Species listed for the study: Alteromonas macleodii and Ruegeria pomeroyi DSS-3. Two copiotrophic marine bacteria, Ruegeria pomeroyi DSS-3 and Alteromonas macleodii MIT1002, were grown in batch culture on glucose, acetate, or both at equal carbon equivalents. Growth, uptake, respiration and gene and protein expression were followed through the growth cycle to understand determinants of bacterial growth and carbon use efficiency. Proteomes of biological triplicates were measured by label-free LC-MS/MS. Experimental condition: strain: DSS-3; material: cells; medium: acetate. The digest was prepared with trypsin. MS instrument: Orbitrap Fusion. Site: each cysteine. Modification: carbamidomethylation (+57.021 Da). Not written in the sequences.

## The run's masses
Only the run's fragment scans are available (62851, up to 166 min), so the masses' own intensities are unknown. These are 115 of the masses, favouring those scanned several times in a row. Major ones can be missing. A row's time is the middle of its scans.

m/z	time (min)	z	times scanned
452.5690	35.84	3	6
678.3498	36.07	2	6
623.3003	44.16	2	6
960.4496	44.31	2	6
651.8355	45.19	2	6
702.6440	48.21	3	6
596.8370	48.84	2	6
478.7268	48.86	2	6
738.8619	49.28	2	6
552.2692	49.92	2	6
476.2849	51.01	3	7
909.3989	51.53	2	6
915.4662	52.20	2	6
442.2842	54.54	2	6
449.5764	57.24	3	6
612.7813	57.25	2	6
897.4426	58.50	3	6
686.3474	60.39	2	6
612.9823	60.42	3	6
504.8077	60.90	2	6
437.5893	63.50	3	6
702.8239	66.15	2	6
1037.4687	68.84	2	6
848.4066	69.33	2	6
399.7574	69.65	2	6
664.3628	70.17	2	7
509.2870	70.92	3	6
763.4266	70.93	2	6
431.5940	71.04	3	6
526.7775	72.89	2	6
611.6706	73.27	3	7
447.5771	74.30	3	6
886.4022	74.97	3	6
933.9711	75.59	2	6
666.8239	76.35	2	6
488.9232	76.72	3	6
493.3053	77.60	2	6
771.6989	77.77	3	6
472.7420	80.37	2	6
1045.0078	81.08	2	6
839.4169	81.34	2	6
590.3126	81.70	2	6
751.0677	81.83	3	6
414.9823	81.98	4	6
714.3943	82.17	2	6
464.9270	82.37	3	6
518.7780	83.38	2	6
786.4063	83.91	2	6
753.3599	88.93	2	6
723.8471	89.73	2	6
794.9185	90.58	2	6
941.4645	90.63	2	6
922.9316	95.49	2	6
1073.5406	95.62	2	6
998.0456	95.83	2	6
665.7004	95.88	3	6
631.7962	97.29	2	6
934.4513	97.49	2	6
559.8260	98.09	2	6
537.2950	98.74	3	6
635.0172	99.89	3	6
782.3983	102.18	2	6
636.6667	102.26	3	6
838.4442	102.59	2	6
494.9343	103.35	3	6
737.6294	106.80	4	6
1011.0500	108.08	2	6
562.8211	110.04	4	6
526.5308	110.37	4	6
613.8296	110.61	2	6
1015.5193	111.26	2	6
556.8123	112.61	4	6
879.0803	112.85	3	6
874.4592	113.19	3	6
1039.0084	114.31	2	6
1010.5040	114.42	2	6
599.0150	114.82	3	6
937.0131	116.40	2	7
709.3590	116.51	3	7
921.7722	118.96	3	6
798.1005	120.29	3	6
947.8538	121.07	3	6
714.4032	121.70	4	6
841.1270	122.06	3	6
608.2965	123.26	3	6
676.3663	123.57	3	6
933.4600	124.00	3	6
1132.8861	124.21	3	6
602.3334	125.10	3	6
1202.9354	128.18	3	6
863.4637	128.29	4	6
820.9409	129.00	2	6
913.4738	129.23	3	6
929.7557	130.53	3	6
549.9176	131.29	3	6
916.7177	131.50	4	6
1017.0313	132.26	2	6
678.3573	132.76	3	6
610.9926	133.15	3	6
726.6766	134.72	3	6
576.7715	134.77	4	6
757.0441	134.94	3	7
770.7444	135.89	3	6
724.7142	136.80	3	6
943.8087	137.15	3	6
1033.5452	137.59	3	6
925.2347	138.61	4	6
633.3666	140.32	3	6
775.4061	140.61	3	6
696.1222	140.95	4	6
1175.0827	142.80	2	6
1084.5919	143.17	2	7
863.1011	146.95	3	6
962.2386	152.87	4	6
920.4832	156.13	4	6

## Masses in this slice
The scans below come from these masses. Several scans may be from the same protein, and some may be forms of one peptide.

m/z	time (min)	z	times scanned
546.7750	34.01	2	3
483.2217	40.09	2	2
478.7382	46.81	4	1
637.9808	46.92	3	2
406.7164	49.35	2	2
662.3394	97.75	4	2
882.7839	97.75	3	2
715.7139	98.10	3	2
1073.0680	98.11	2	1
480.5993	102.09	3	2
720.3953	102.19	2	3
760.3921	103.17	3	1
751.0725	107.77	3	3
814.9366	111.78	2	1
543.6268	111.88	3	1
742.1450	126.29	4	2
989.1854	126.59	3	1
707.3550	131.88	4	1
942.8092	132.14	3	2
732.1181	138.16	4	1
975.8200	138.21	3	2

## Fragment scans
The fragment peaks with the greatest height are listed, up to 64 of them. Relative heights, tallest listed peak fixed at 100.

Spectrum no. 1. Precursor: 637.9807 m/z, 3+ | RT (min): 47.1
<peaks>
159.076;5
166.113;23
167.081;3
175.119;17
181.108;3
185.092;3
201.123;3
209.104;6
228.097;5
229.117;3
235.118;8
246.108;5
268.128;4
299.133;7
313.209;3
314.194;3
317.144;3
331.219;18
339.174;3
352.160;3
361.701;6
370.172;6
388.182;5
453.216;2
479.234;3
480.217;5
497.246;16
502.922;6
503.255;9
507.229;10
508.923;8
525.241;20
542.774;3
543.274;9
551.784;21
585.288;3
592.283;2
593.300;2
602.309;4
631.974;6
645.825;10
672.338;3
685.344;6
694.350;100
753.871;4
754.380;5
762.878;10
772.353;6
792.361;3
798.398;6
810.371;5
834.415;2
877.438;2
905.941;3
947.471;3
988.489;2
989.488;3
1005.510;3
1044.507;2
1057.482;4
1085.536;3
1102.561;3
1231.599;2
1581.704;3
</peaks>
What each peak is:
y1 175.12
y2 331.22
y2 2+ 166.11
y5 2+ 361.70
y8 1005.51
y8 2+ 503.26
y9 1102.56
y9 2+ 551.78
y10 2+ 602.31
y11 2+ 645.83
y12 2+ 694.35
y13 2+ 762.88
y14 2+ 798.40
y16 2+ 877.44
y16 3+ 585.29
y17 2+ 905.94
b2 159.08
b3 246.11
b4 317.14
b5 388.18
b6 525.24
b9 810.37
b16 1581.70
y2-H2O 313.21
y2-NH3 314.19
y4-NH3 592.28
y6-NH3 834.42
y8-NH3 988.49
y9-NH3 1085.54
y9-H2O 2+ 542.77
y9-NH3 2+ 543.27
y10-H2O 2+ 593.30
y12-H2O 2+ 685.34
y13-H2O 2+ 753.87
b3-H2O 228.10
b4-H2O 299.13
b5-H2O 370.17
b6-H2O 507.23
b9-H2O 792.36
a6 497.25
precursor-H2O 3+ 631.97
PS-H2O internal 167.08
AH-CO internal 181.11
PS internal 185.09
AH internal 209.10
HP internal 235.12
y8-NH3 iso1 989.49
What it could be:
- TGSAAHPSTPPGEIYDRR 99%
Source protein: Phospholipid/glycerol acyltransferase domain-containing protein (SPO0716, Q5LVI5)

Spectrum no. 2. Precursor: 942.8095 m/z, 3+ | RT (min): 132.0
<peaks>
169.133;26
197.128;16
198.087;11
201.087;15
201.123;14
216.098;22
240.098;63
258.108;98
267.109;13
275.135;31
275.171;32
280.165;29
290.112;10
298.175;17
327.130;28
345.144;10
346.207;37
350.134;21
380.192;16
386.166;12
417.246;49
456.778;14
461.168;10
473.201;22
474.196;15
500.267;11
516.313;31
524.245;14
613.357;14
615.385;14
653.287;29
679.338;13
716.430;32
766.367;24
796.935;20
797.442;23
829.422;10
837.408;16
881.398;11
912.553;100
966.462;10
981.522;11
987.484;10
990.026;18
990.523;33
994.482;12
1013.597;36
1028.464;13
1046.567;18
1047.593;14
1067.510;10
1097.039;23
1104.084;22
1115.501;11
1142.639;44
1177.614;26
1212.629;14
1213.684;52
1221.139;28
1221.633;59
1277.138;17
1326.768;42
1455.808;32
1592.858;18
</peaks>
What each peak is:
y3 275.17
y4 346.21
y5 417.25
y6 516.31
y7 615.39
y8 716.43
y10 912.55
y10 2+ 456.78
y11 1013.60
y12 1142.64
y13 1213.68
y14 1326.77
y15 1455.81
y16 1592.86
y16 2+ 796.94
y20 2+ 990.03
y21 2+ 1046.57
y22 2+ 1104.08
y23 2+ 1177.61
y24 2+ 1221.14
b3 258.11
b4 386.17
b5 473.20
y2-NH3 201.12
b3-H2O 240.10
PV-CO internal 169.13
PV internal 197.13
QS-H2O internal 198.09
AE internal 201.09
QS internal 216.10
HE internal 267.11
TPV-H2O internal 280.17
TPV internal 298.18
SFD internal 350.13
LHE internal 380.19
y16 2+ iso1 797.44
y20 2+ iso1 990.52
y24 2+ iso1 1221.63
What it could be:
- GAEQSFDISADLHELAETPVTVVAAGAK 99%
Source protein: Pseudouridine-5'-phosphate glycosidase (psuG, Q5LRR4)

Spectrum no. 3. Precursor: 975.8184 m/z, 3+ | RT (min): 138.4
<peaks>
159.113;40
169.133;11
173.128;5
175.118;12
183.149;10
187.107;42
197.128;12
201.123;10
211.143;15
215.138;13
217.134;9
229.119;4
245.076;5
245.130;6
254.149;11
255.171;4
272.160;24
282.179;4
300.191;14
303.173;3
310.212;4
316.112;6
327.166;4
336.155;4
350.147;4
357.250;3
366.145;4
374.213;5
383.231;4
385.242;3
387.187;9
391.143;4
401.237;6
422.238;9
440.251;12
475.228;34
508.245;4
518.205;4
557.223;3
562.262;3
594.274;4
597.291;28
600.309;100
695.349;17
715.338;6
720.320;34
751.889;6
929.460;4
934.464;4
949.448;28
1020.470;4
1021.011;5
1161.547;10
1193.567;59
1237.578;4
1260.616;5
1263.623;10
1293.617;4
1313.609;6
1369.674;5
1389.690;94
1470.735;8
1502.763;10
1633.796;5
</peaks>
What each peak is:
y1 175.12
y2 303.17
y3 374.21
y5 600.31
y6 715.34
y8 949.45
y8 2+ 475.23
y10 1193.57
y10 2+ 597.29
y12 1389.69
y12 2+ 695.35
y13 1502.76
y13 2+ 751.89
y16 2+ 934.46
b2 187.11
b3 300.19
b4 401.24
b16 1633.80
b3-H2O 282.18
b4-H2O 383.23
b5-H2O 440.25
a2 159.11
PV-CO internal 169.13
IP-CO internal 183.15
PV internal 197.13
LD-CO internal 201.12
IP internal 211.14
LT internal 215.14
LD internal 229.12
DE internal 245.08
MI internal 245.13
LTG-H2O internal 254.15
LTG internal 272.16
IPV internal 310.21
DEA internal 316.11
TSF internal 336.16
PHD internal 350.15
SFM internal 366.15
LTGL internal 385.24
TGLD internal 387.19
What it could be:
- SVLTGLDEAATSFMIPVPFPHDPEAQR 99%
Source protein: Phospholipid/glycerol acyltransferase domain-containing protein (SPO0716, Q5LVI5)

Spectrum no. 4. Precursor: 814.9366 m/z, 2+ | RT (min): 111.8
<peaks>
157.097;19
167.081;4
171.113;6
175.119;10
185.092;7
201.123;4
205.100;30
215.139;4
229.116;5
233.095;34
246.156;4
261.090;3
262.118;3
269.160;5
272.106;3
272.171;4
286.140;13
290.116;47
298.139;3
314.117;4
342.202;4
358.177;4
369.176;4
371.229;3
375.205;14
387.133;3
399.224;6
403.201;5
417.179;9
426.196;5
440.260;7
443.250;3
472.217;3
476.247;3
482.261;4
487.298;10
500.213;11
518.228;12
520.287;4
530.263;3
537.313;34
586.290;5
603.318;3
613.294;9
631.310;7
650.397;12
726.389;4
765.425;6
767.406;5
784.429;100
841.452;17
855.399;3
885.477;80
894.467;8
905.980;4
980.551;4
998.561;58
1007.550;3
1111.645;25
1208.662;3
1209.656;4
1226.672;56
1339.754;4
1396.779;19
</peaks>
What each peak is:
y1 175.12
y2 246.16
y4 487.30
y7 784.43
y8 885.48
y9 998.56
y10 1111.65
y11 1226.67
y12 1339.75
y13 1396.78
b2 233.10
b3 290.12
b4 403.20
b5 518.23
b6 631.31
y7-NH3 767.41
y9-H2O 980.55
y11-H2O 1208.66
y11-NH3 1209.66
b3-H2O 272.11
b5-H2O 500.21
b7-H2O 726.39
a2 205.10
a3 262.12
a4 375.21
a6 603.32
GI internal 171.11
ID-CO internal 201.12
LT internal 215.14
ID internal 229.12
GID internal 286.14
PAE internal 298.14
IDL internal 342.20
GIDL internal 399.22
MGID internal 417.18
PAEQ internal 426.20
DLLT internal 443.25
What it could be:
- TMGIDLLTPAEQIAR 99%
Source protein: Phospholipid/glycerol acyltransferase domain-containing protein (SPO0716, Q5LVI5)
Likely also present: EMAADNKILGQFNLEDIPPAPR (3+), giving b2 261.09, y2 272.17, y4 440.26, y5 537.31, y6 650.40, y7 765.43, y8 894.47, y9 1007.55

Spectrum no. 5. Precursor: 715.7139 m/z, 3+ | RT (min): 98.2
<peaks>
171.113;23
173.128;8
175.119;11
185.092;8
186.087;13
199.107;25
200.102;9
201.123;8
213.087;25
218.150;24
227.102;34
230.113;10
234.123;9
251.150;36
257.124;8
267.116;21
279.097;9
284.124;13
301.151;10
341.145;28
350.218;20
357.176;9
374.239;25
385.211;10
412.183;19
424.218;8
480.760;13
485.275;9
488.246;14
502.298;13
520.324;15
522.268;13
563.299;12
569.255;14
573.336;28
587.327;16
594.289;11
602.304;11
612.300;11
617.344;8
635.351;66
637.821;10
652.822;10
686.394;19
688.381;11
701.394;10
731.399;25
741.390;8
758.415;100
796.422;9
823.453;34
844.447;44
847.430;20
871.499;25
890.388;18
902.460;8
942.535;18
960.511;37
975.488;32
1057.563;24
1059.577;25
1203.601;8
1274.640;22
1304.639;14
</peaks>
What each peak is:
y2 218.15
y4 374.24
y5 502.30
y6 573.34
y7 701.39
y8 758.42
y9 871.50
y10 942.54
y11 1057.56
b2 251.15
b3 350.22
b5 520.32
b6 635.35
b8 847.43
b8 2+ 424.22
b9 975.49
b9 2+ 488.25
b11 1203.60
b11 2+ 602.30
b12 1274.64
b12 2+ 637.82
y2-NH3 201.12
y5-NH3 485.28
y8-NH3 741.39
b6-H2O 617.34
DP-CO internal 185.09
GQ internal 186.09
QA internal 200.10
DP internal 213.09
GQA internal 257.12
PDQ internal 341.15
DQL internal 357.18
PDQLD internal 569.26
What it could be:
- LHVGLDPDQLDALGQAQGVAK 99%
Source protein: Pseudouridine-5'-phosphate glycosidase (psuG, Q5LRR4)
Likely also present: GLLPEGQSLYDPESTTIVHHVNQGLR (4+), giving b2 171.11, y1 175.12, y5 587.33, y6 686.39, y7 823.45, y8 960.51, y9 1059.58

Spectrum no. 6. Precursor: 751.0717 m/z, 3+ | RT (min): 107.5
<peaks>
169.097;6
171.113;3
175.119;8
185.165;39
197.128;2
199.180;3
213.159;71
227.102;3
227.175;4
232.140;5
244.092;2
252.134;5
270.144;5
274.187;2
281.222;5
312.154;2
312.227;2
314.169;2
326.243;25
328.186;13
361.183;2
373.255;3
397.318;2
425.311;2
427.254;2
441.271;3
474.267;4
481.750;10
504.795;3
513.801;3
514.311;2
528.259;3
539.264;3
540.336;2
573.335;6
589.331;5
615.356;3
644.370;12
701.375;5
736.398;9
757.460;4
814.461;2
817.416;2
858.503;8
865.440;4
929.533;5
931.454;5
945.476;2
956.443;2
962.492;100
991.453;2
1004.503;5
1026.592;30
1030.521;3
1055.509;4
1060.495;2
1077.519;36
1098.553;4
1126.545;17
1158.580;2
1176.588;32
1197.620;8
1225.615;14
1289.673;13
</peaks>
What each peak is:
y1 175.12
y2 232.14
y3 361.18
y4 474.27
y5 573.34
y6 644.37
y7 757.46
y8 858.50
y9 929.53
y10 1026.59
y10 2+ 513.80
b2 171.11
b10 1055.51
b10 2+ 528.26
b11 1126.55
b12 1225.62
y10-H2O 2+ 504.80
a11 1098.55
a12 1197.62
DAG internal 244.09
PAT-H2O internal 252.13
PAT internal 270.14
What it could be:
- AVEQDIRDAGAVPATIAVIEGR 99%
Source protein: Pseudouridine-5'-phosphate glycosidase (psuG, Q5LRR4)
Likely also present: VLIVDPEFSEVVR (2+), giving b2 213.16, y2 274.19, b3 326.24, y3 373.26, b4 425.31, b5 540.34, y5 589.33, y6 736.40, y7 865.44, y8 962.49, y9 1077.52, y10 1176.59, y11 1289.67

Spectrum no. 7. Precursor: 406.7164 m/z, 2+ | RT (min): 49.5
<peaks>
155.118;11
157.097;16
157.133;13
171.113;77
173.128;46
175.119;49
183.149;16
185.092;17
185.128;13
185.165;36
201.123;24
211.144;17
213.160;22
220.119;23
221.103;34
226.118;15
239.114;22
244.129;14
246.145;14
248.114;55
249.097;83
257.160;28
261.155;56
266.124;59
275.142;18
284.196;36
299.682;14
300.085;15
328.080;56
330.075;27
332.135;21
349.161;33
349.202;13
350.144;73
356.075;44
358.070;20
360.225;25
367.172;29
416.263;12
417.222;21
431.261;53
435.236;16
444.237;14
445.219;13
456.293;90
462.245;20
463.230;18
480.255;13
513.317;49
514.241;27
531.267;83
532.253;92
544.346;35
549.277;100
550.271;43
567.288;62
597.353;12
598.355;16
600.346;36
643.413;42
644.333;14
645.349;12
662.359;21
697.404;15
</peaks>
What each peak is:
y3 246.15
b2 266.12
b3 367.17
b4 480.26
b5 567.29
b2-H2O 248.11
b2-NH3 249.10
b3-H2O 349.16
b3-NH3 350.14
b4-H2O 462.25
b4-NH3 463.23
b5-H2O 549.28
b5-H2O 2+ 275.14
b6-H2O 662.36
What it could be:
- QHTLSLGG 95%
Source protein: Phospholipid/glycerol acyltransferase domain-containing protein (SPO0716, Q5LVI5)

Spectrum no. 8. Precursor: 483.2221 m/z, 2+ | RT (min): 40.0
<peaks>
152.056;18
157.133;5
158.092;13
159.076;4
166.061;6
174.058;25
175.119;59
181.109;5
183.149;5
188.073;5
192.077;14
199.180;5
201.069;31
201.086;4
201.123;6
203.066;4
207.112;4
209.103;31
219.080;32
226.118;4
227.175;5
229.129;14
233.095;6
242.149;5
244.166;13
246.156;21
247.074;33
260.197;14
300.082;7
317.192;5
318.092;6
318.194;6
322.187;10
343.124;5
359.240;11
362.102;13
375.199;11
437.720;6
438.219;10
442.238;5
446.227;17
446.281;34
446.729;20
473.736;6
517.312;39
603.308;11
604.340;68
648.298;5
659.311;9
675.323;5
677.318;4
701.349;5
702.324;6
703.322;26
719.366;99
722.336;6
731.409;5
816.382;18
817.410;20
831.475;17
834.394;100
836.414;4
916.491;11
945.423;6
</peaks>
What each peak is:
y1 175.12
y2 246.16
y3 359.24
y5 517.31
y6 604.34
y7 719.37
y8 834.39
b2 247.07
b3 362.10
y1-NH3 158.09
y2-NH3 229.13
y8-H2O 816.38
a2 219.08
SA internal 159.08
SI internal 201.12
DS internal 203.07
DDS-H2O internal 300.08
DDS internal 318.09
What it could be:
- MDDSASIAR 99%
Source protein: Pseudouridine-5'-phosphate glycosidase (psuG, Q5LRR4)

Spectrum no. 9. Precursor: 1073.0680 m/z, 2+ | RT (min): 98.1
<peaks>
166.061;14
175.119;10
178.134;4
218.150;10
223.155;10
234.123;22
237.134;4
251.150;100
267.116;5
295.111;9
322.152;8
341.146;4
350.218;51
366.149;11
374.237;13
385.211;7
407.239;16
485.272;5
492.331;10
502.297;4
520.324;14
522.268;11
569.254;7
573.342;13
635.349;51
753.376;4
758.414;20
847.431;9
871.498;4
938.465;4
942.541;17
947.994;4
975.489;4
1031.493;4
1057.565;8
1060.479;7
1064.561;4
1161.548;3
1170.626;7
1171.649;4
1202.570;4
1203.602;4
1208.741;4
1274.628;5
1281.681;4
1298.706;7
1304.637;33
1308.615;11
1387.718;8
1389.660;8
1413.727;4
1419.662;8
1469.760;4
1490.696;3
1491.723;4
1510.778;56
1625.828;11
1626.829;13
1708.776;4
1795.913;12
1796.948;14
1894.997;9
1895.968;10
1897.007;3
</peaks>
Same neutral mass as scan 5, in a different charge state and at about the same time. Recurring here: that scan's y2, y4, y5, y6, y8, y9, y10 and y11.
What each peak is:
y2 218.15
y4 374.24
y5 502.30
y6 573.34
y8 758.41
y9 871.50
y10 942.54
y11 1057.57
y13 1298.71
y14 1413.73
y15 1510.78
y16 1625.83
y18 1795.91
y19 1895.00
y19 2+ 947.99
b2 251.15
b3 350.22
b4 407.24
b5 520.32
b6 635.35
b8 847.43
b9 975.49
b11 1203.60
b12 1274.63
b13 1387.72
y5-NH3 485.27
y13-NH3 1281.68
b16-NH3 1626.83
a2 223.16
a5 492.33
precursor-NH3 2+ 1064.56
HV internal 237.13
PDQ internal 341.15
PDQLD internal 569.25
What it could be:
- LHVGLDPDQLDALGQAQGVAK 99%
Source protein: Pseudouridine-5'-phosphate glycosidase (psuG, Q5LRR4)
Likely also present: MYAASMADPEGFWAEQGKR (2+), giving y1 175.12, b2 295.11, b3 366.15, y11 1304.64, y12 1419.66, y13 1490.70, y15 1708.78

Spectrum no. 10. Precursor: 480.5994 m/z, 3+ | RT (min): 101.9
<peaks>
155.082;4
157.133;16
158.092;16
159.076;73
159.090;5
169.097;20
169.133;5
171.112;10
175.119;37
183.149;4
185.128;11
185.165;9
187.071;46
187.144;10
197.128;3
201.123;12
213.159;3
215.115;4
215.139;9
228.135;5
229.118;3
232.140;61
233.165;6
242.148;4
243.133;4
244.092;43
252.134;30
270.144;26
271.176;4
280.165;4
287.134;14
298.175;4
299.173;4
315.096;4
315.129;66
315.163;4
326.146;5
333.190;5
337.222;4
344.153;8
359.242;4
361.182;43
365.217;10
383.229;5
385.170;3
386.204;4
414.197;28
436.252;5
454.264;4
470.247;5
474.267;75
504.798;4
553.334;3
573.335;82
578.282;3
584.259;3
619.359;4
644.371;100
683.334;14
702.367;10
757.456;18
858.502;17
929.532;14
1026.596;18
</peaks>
Against scan 6, the neutral mass is about 811.42 Da lighter. Recurring here: that scan's y3, y4, y5, y6, y7, y8, y9 and y10. Shifted by that mass: that scan's b10 to 244.09 (b3 here), b11 to 315.13 (b4 here), b12 to 414.20 (b5 here).
What each peak is:
y1 175.12
y2 232.14
y3 361.18
y4 474.27
y5 573.34
y6 644.37
y7 757.46
y8 858.50
y9 929.53
y10 1026.60
b2 187.07
b3 244.09
b4 315.13
b5 414.20
b8 683.33
y1-NH3 158.09
y2-NH3 215.12
y3-NH3 344.15
y10-H2O 2+ 504.80
a2 159.08
a4 287.13
a5 386.20
IA-CO internal 157.13
PA internal 169.10
VP-CO internal 169.13
AV internal 171.11
IA internal 185.13
VI-CO internal 185.17
TI-CO internal 187.14
VP internal 197.13
VI internal 213.16
TI internal 215.14
GAV internal 228.14
IE internal 243.13
PAT-H2O internal 252.13
PAT internal 270.14
AGAV internal 299.17
PATI internal 383.23
PATIA internal 454.26
PATIAV internal 553.33
What it could be:
- DAGAVPATIAVIEGR 99%
Source protein: Pseudouridine-5'-phosphate glycosidase (psuG, Q5LRR4)

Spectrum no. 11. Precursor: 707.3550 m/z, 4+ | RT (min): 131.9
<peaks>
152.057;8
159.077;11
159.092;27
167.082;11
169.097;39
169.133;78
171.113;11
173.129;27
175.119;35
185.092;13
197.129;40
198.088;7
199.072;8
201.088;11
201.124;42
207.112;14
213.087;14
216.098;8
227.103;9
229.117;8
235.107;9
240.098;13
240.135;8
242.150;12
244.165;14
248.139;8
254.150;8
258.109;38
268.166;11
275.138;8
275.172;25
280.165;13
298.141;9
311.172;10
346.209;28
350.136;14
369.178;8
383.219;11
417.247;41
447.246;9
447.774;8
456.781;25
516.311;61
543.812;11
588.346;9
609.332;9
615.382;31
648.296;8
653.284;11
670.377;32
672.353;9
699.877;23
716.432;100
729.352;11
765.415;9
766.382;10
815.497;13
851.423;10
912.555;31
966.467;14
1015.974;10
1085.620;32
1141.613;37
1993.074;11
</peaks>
Same neutral mass as scan 2, in a different charge state and at about the same time. Shared peaks include scan 2's y3, y4, y5, y6, y7, y8, y10 and y10 2+.
What each peak is:
y3 275.17
y4 346.21
y5 417.25
y6 516.31
y7 615.38
y8 716.43
y9 815.50
y10 912.56
y10 2+ 456.78
b3 258.11
y2-NH3 201.12
y10-H2O 2+ 447.77
b3-H2O 240.10
VAA internal 242.15
SFD internal 350.14
What it could be:
- GAEQSFDISADLHELAETPVTVVAAGAK 90%
Source protein: Pseudouridine-5'-phosphate glycosidase (psuG, Q5LRR4)

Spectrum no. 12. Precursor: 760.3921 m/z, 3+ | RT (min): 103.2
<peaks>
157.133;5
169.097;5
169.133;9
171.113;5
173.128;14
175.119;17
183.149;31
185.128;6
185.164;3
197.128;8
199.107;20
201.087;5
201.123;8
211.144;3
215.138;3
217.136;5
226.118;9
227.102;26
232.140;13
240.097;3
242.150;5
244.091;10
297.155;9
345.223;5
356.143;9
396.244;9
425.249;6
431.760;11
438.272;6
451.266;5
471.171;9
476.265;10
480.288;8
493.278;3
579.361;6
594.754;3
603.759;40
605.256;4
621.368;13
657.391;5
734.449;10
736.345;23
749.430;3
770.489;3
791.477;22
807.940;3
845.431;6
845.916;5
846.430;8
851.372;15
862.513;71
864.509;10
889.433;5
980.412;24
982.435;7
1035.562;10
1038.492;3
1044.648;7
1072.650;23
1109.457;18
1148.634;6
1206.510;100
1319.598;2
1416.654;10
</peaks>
What each peak is:
y1 175.12
y2 232.14
y3 345.22
y4 476.27
y6 736.35
y7 851.37
y8 980.41
y9 1109.46
y10 1206.51
y10 2+ 603.76
y11 1319.60
y12 1416.65
b4 425.25
b6 621.37
b7 734.45
b8 791.48
b8 2+ 396.24
b9 862.51
b9 2+ 431.76
b10 2+ 480.29
b11 1072.65
y10-H2O 2+ 594.75
b3-NH3 2+ 169.10
a11 1044.65
PV-CO internal 169.13
IG internal 171.11
PI-CO internal 183.15
PV internal 197.13
PE-CO internal 199.11
PI internal 211.14
PQ internal 226.12
PE internal 227.10
IGA internal 242.15
PQA internal 297.16
PEE internal 356.14
PVIGA internal 438.27
PEED internal 471.17
PQAPV internal 493.28
What it could be:
- KPQAPVIGAPIPEEDMEMLGR selected as M+1 90%

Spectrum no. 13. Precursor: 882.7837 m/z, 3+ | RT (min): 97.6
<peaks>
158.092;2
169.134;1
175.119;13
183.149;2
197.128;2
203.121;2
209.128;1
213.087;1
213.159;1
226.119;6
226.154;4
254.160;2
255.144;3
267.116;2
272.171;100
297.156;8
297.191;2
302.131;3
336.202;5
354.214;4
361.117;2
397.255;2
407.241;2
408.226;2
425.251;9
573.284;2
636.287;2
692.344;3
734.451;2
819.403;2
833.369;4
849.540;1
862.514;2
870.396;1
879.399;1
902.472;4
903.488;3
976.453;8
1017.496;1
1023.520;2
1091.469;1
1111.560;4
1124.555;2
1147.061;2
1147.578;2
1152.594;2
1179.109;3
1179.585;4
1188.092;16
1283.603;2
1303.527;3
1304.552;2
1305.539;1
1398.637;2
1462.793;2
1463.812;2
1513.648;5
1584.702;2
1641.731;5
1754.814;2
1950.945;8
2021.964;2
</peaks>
What each peak is:
y1 175.12
y2 272.17
y20 2+ 1111.56
y21 2+ 1147.06
b2 226.15
b3 354.21
b4 425.25
b7 734.45
b9 862.51
b22 2+ 1188.09
y1-NH3 158.09
y2-H2O 254.16
y2-NH3 255.14
b2-NH3 209.13
b3-H2O 336.20
b4-H2O 407.24
b4-NH3 408.23
b22-NH3 2+ 1179.59
a4 397.26
PV-CO internal 169.13
PV internal 197.13
DP internal 213.09
VI internal 213.16
PQ internal 226.12
PQA internal 297.16
What it could be:
- KPQAPVIGAPIPEEDMEMLGRDPR 90%
Source protein: Phospholipid/glycerol acyltransferase domain-containing protein (SPO0716, Q5LVI5)

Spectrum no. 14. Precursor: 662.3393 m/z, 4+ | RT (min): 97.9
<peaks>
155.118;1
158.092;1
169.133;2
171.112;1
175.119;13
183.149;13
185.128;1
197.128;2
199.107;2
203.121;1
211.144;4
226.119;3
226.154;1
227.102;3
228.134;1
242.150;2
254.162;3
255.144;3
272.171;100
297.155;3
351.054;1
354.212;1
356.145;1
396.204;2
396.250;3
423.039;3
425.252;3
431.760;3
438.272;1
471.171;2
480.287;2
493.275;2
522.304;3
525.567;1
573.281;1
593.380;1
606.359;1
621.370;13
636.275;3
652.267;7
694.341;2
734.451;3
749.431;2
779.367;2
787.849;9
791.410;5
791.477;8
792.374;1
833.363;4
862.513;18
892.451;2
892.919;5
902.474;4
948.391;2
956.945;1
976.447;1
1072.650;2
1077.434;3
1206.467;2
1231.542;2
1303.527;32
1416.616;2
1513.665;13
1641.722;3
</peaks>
The same neutral mass as scan 13, in a different charge state and at about the same time. The peaks in common include scan 13's b2, b3, b4, b7, b9, y1 and y2.
What each peak is:
y1 175.12
y2 272.17
y13 2+ 787.85
y13 3+ 525.57
y15 2+ 892.92
y17 2+ 956.95
b2 226.15
b3 354.21
b4 425.25
b5 522.30
b6 621.37
b7 734.45
b8 791.48
b9 862.51
b9 2+ 431.76
b10 2+ 480.29
b11 1072.65
y1-NH3 158.09
y2-H2O 254.16
y2-NH3 255.14
a6 593.38
PV-CO internal 169.13
IG internal 171.11
PI-CO internal 183.15
PV internal 197.13
PE-CO internal 199.11
PI internal 211.14
PQ internal 226.12
PE internal 227.10
IGA internal 242.15
PQA internal 297.16
PEE internal 356.15
PVIGA internal 438.27
PEED internal 471.17
PQAPV internal 493.28
PQAPVI internal 606.36
What it could be:
- KPQAPVIGAPIPEEDMEMLGRDPR 99%
Source protein: Phospholipid/glycerol acyltransferase domain-containing protein (SPO0716, Q5LVI5)

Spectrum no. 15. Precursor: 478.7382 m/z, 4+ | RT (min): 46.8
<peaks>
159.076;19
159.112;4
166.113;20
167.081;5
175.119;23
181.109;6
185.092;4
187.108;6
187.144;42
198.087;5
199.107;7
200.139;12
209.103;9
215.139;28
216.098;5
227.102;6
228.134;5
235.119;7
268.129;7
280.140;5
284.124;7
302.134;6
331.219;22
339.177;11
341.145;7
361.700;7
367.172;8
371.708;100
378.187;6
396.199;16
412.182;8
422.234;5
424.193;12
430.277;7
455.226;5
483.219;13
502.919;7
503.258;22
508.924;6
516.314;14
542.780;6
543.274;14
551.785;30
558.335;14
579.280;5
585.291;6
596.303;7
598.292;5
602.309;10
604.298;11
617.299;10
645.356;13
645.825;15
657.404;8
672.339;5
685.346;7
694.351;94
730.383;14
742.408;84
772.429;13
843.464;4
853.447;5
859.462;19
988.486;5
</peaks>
Same neutral mass as scan 1, in a different charge state and at about the same time. Recurring here: that scan's y2 2+, y5 2+, y8 2+, y9 2+, y10 2+, y11 2+, y12 2+ and y16 3+.
What each peak is:
y1 175.12
y2 331.22
y2 2+ 166.11
y5 2+ 361.70
y8 2+ 503.26
y9 2+ 551.79
y10 2+ 602.31
y11 2+ 645.83
y12 2+ 694.35
y13 3+ 508.92
y16 3+ 585.29
y17 3+ 604.30
b2 159.08
y8-NH3 988.49
y9-H2O 2+ 542.78
y9-NH3 2+ 543.27
y12-H2O 2+ 685.35
GSA-H2O internal 198.09
GSA internal 216.10
AAH internal 280.14
PGE internal 284.12
SAAH internal 367.17
What it could be:
- TGSAAHPSTPPGEIYDRR 99%
Source protein: Phospholipid/glycerol acyltransferase domain-containing protein (SPO0716, Q5LVI5)

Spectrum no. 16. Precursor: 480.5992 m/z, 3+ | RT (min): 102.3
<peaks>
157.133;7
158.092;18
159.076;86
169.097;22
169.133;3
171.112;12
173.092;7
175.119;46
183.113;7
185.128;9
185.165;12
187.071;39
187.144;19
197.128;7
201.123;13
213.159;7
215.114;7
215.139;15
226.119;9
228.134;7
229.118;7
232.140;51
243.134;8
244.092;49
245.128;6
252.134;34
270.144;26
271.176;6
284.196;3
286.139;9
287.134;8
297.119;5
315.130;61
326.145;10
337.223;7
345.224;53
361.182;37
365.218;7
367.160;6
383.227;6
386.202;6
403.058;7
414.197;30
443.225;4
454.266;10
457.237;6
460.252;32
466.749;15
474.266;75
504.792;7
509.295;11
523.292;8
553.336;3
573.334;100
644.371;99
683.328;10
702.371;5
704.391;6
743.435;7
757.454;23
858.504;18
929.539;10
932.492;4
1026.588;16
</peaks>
The same precursor as scan 10 and at about the same time. The peaks in common include scan 10's y3, y4, y5, y6, y7, y8, y9 and y10.
What each peak is:
y1 175.12
y2 232.14
y3 361.18
y4 474.27
y5 573.33
y6 644.37
y7 757.45
y8 858.50
y9 929.54
y10 1026.59
b2 187.07
b3 244.09
b4 315.13
b5 414.20
b8 683.33
y1-NH3 158.09
y2-NH3 215.11
y4-NH3 457.24
y10-H2O 2+ 504.79
b4-H2O 297.12
a2 159.08
a4 287.13
a5 386.20
IA-CO internal 157.13
PA internal 169.10
VP-CO internal 169.13
AV internal 171.11
AT internal 173.09
IA internal 185.13
VI-CO internal 185.17
TI-CO internal 187.14
VP internal 197.13
VI internal 213.16
TI internal 215.14
GAV internal 228.13
IE internal 243.13
PAT-H2O internal 252.13
PAT internal 270.14
IAV internal 284.20
PATI internal 383.23
PATIAV internal 553.34
What it could be:
- DAGAVPATIAVIEGR 99%
Source protein: Pseudouridine-5'-phosphate glycosidase (psuG, Q5LRR4)
Likely also present: IDKPLHGGNLEAVLDGLR (4+), giving b2 229.12, y3 345.22, b4 454.27, y4 460.25, y7 743.44, b9 932.49

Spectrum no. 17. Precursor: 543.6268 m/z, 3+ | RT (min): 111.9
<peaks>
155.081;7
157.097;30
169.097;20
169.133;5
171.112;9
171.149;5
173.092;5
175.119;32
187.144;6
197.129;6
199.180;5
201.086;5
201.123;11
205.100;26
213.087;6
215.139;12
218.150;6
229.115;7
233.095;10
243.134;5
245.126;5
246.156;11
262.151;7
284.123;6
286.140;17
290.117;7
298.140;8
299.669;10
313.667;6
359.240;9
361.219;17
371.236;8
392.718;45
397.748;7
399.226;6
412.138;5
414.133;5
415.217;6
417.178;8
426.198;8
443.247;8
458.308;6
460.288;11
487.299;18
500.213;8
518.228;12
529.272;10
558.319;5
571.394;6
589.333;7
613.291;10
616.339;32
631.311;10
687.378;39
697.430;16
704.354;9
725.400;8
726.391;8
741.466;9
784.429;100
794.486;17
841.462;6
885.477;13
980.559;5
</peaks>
The same neutral mass as scan 4, in a different charge state and at about the same time. Recurring here: that scan's b3, b5, b6, y1, y2, y4, y7 and y8.
What each peak is:
y1 175.12
y2 246.16
y3 359.24
y4 487.30
y5 616.34
y6 687.38
y7 784.43
y7 2+ 392.72
y8 885.48
y8 2+ 443.25
b2 233.10
b3 290.12
b5 518.23
b6 631.31
y5-H2O 2+ 299.67
y9-H2O 980.56
b5-H2O 500.21
b7-H2O 726.39
a2 205.10
PA internal 169.10
GI internal 171.11
AE-CO internal 173.09
LT-CO internal 187.14
LT-H2O internal 197.13
AE internal 201.09
LT internal 215.14
GID internal 286.14
PAE internal 298.14
GIDL internal 399.23
MGID internal 417.18
PAEQ internal 426.20
What it could be:
- TMGIDLLTPAEQIAR 99%
Source protein: Phospholipid/glycerol acyltransferase domain-containing protein (SPO0716, Q5LVI5)

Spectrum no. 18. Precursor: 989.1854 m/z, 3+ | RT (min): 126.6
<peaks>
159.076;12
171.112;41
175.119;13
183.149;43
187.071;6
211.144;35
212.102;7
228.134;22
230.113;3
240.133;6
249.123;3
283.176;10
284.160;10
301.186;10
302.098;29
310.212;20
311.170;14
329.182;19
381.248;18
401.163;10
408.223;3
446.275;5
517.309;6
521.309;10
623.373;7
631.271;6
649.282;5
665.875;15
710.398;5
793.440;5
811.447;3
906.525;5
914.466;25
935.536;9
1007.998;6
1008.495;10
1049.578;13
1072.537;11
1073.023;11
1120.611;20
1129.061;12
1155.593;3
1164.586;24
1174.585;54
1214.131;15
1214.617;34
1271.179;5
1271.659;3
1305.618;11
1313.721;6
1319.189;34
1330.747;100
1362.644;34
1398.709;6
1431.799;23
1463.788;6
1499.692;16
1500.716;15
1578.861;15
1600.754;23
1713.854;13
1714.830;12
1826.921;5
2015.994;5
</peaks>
What each peak is:
y1 175.12
y8 914.47
y10 1174.59
y11 1305.62
y12 1362.64
y13 1499.69
y14 1600.75
y15 1713.85
y16 1826.92
y18 2+ 1008.00
y19 2+ 1072.54
y20 2+ 1129.06
y21 2+ 1164.59
y22 2+ 1214.13
y24 2+ 1319.19
b2 171.11
b3 228.13
b4 329.18
y4-NH3 2+ 230.11
y21-H2O 2+ 1155.59
b4-H2O 311.17
b5-H2O 408.22
b6-H2O 521.31
a4 301.19
GT internal 159.08
PI-CO internal 183.15
PI internal 211.14
PIV internal 310.21
PIVA internal 381.25
PIVALE internal 623.37
y18 2+ iso1 1008.50
What it could be:
- VAGTPIVALESTIITHGMPYPQNVETAR 98%
Source protein: Pseudouridine-5'-phosphate glycosidase (psuG, Q5LRR4)
Likely also present: DGEVFTPIANGTFLAGITR (2+), giving b3 302.10, b4 401.16, y4 446.28, y5 517.31, b6 649.28, y9 935.54, y10 1049.58, y11 1120.61, y13 1330.75, y14 1431.80, y15 1578.86

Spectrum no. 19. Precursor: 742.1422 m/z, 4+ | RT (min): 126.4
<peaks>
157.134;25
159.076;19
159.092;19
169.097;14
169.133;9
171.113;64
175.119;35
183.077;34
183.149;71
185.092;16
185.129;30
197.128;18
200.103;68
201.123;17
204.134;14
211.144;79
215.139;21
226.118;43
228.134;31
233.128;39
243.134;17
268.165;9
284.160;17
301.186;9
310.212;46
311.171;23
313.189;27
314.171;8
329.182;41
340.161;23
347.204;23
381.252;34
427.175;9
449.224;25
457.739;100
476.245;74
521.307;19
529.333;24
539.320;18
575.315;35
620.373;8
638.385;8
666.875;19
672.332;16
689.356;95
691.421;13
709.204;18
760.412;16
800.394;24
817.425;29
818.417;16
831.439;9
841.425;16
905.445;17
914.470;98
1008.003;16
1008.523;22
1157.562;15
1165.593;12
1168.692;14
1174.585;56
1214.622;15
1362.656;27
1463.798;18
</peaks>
Same neutral mass as scan 18, in a different charge state and at about the same time. The peaks in common include that scan's b2, b3, b4, y1, y8, y10, y12 and y18 2+.
What each peak is:
y1 175.12
y3 347.20
y4 476.25
y5 575.32
y6 689.36
y8 914.47
y8 2+ 457.74
y10 1174.59
y12 1362.66
y18 2+ 1008.00
y18 3+ 672.33
b2 171.11
b3 228.13
b4 329.18
b6 539.32
b7 638.39
y7-NH3 800.39
y8-NH3 2+ 449.22
y10-NH3 1157.56
y16-NH3 2+ 905.45
b4-H2O 311.17
b6-H2O 521.31
b7-H2O 620.37
b8-H2O 691.42
a4 301.19
AL-CO internal 157.13
GT internal 159.08
PI-CO internal 183.15
AL internal 185.13
TI-H2O internal 197.13
PI internal 211.14
TI internal 215.14
PQ internal 226.12
LE internal 243.13
PIV internal 310.21
ALE internal 314.17
PQN internal 340.16
PIVA internal 381.25
THGM internal 427.18
What it could be:
- VAGTPIVALESTIITHGMPYPQNVETAR 99%
Source protein: Pseudouridine-5'-phosphate glycosidase (psuG, Q5LRR4)

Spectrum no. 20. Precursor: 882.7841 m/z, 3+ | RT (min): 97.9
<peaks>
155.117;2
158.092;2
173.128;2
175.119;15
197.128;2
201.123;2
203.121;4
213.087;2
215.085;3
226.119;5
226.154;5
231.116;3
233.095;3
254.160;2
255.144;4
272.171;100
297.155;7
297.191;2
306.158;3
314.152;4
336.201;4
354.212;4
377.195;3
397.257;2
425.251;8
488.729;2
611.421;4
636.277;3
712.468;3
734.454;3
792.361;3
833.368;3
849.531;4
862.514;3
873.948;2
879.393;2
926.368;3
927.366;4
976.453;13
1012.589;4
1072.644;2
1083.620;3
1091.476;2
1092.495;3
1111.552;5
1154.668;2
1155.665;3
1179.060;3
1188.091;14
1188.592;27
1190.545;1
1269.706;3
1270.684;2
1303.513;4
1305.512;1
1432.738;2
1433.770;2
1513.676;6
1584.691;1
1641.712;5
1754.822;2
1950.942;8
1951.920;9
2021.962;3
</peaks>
The same precursor as scan 13 and at about the same time. The peaks in common include that scan's b3, b4, b7, b9, b22 2+, y1, y2 and y20 2+.
What each peak is:
y1 175.12
y2 272.17
y20 2+ 1111.55
b2 226.15
b3 354.21
b4 425.25
b7 734.45
b9 862.51
b11 1072.64
b22 2+ 1188.09
y1-NH3 158.09
y2-H2O 254.16
y2-NH3 255.14
b3-H2O 336.20
a4 397.26
PV internal 197.13
DP internal 213.09
PQ internal 226.12
PQA internal 297.16
b22 2+ iso1 1188.59
What it could be:
- KPQAPVIGAPIPEEDMEMLGRDPR 90%
Source protein: Phospholipid/glycerol acyltransferase domain-containing protein (SPO0716, Q5LVI5)

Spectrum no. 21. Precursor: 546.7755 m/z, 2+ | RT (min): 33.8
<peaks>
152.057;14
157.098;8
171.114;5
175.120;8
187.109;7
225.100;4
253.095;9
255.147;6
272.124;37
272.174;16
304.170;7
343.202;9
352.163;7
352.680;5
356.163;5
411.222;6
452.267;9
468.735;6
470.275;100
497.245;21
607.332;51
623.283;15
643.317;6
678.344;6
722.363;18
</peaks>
What each peak is:
y1 175.12
y2 272.17
y4 470.28
y5 607.33
y5 2+ 304.17
y6 722.36
y7 2+ 411.22
y8 2+ 468.74
y9 2+ 497.25
b2 157.10
b3 272.12
b6 623.28
y2-NH3 255.15
y4-H2O 452.27
y6-H2O 2+ 352.68
DH-CO internal 225.10
DH internal 253.10
VDH internal 352.16
What it could be:
- VGDVDHPTPR 99%
Source protein: Arylsulfatase (atsA, Q5LNC6)

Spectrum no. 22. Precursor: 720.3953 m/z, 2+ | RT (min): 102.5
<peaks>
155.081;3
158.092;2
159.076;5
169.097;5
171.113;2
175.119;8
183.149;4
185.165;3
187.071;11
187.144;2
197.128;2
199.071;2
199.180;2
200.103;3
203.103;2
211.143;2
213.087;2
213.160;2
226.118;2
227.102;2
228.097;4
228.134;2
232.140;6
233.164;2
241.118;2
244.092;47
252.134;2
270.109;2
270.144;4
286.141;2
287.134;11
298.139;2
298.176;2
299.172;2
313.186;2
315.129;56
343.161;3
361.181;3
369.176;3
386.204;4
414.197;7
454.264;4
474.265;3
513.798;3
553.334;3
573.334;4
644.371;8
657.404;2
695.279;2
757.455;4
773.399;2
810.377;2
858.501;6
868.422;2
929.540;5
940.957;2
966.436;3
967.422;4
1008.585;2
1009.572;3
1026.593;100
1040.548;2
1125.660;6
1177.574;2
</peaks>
The same neutral mass as scan 16, at another charge and at about the same time. Recurring here: that scan's y3, y4, y5, y6, y7, y8, y9 and y10.
What each peak is:
y1 175.12
y2 232.14
y3 361.18
y4 474.27
y5 573.33
y6 644.37
y7 757.46
y8 858.50
y9 929.54
y10 1026.59
y10 2+ 513.80
y11 1125.66
b2 187.07
b3 244.09
b4 315.13
b5 414.20
y1-NH3 158.09
y10-H2O 1008.59
y10-NH3 1009.57
a2 159.08
a4 287.13
a5 386.20
PA internal 169.10
AV internal 171.11
VI-CO internal 185.17
VP internal 197.13
AGA internal 200.10
VI internal 213.16
GAV internal 228.13
PAT-H2O internal 252.13
PAT internal 270.14
AGAV internal 299.17
PATIA internal 454.26
PATIAV internal 553.33
What it could be:
- DAGAVPATIAVIEGR 99%
Source protein: Pseudouridine-5'-phosphate glycosidase (psuG, Q5LRR4)

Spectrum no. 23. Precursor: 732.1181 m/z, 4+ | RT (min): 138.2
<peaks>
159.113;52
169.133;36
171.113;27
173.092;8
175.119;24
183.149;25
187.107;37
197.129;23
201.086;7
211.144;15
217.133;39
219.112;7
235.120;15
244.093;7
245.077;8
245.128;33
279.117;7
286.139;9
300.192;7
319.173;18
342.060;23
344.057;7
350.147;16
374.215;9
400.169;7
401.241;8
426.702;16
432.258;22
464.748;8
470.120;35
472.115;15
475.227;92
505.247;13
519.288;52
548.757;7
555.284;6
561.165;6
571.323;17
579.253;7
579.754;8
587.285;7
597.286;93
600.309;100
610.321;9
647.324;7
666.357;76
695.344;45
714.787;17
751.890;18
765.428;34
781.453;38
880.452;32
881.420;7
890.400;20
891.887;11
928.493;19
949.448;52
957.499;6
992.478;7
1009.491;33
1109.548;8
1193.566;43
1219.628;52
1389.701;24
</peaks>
The same neutral mass as scan 3, in a different charge state and at about the same time. The peaks in common include scan 3's y5, y8, y8 2+, y10, y10 2+, y12, y12 2+ and y13 2+.
What each peak is:
y1 175.12
y3 374.22
y5 600.31
y7 2+ 426.70
y8 949.45
y8 2+ 475.23
y9 2+ 548.76
y10 1193.57
y10 2+ 597.29
y12 1389.70
y12 2+ 695.34
y13 2+ 751.89
b2 187.11
b3 300.19
b4 401.24
b10 957.50
a2 159.11
PV-CO internal 169.13
GL internal 171.11
AT internal 173.09
IP-CO internal 183.15
PV internal 197.13
EA internal 201.09
IP internal 211.14
PF-CO internal 217.13
PH internal 235.12
DE internal 245.08
PF internal 245.13
FM internal 279.12
GLD internal 286.14
PHD internal 350.15
What it could be:
- SVLTGLDEAATSFMIPVPFPHDPEAQR 99%
Source protein: Phospholipid/glycerol acyltransferase domain-containing protein (SPO0716, Q5LVI5)

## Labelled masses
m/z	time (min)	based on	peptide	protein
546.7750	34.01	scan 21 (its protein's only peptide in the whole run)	VGDVDHPTPR	atsA (rests on one peptide)
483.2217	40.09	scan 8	MDDSASIAR	psuG
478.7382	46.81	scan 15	TGSAAHPSTPPGEIYDRR	Phospholipid/glycerol acyltransferase domain-containing protein (Q5LVI5)
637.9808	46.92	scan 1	TGSAAHPSTPPGEIYDRR	Phospholipid/glycerol acyltransferase domain-containing protein (Q5LVI5)
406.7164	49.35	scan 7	QHTLSLGG	Phospholipid/glycerol acyltransferase domain-containing protein (Q5LVI5)
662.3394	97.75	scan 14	KPQAPVIGAPIPEEDMEMLGRDPR	Phospholipid/glycerol acyltransferase domain-containing protein (Q5LVI5)
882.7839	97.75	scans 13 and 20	KPQAPVIGAPIPEEDMEMLGRDPR	Phospholipid/glycerol acyltransferase domain-containing protein (Q5LVI5)
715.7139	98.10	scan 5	LHVGLDPDQLDALGQAQGVAK	psuG
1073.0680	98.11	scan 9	LHVGLDPDQLDALGQAQGVAK	psuG
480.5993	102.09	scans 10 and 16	DAGAVPATIAVIEGR	psuG
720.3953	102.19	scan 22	DAGAVPATIAVIEGR	psuG
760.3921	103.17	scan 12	KPQAPVIGAPIPEEDMEMLGR selected as M+1	-
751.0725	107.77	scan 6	AVEQDIRDAGAVPATIAVIEGR	psuG
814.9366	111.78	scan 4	TMGIDLLTPAEQIAR	Phospholipid/glycerol acyltransferase domain-containing protein (Q5LVI5)
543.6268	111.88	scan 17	TMGIDLLTPAEQIAR	Phospholipid/glycerol acyltransferase domain-containing protein (Q5LVI5)
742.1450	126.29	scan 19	VAGTPIVALESTIITHGMPYPQNVETAR	psuG
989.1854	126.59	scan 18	VAGTPIVALESTIITHGMPYPQNVETAR	psuG
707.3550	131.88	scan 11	GAEQSFDISADLHELAETPVTVVAAGAK	psuG
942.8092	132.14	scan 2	GAEQSFDISADLHELAETPVTVVAAGAK	psuG
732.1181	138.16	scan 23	SVLTGLDEAATSFMIPVPFPHDPEAQR	Phospholipid/glycerol acyltransferase domain-containing protein (Q5LVI5)
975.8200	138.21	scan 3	SVLTGLDEAATSFMIPVPFPHDPEAQR	Phospholipid/glycerol acyltransferase domain-containing protein (Q5LVI5)

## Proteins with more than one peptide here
- Scans 1, 3, 4, 7, 13, 14, 15, 17, 20 and 23: 5 peptides of Phospholipid/glycerol acyltransferase domain-containing protein (SPO0716, Q5LVI5). These scans cover residues 10-27, 82-96, 136-162, 257-280 and 288-295 of its 295 residues.
- Scans 2, 5, 6, 8, 9, 10, 11, 16, 18, 19 and 22: 6 peptides of Pseudouridine-5'-phosphate glycosidase (psuG, Q5LRR4). These scans cover residues 15-85, 131-158 and 201-209 of its 304 residues.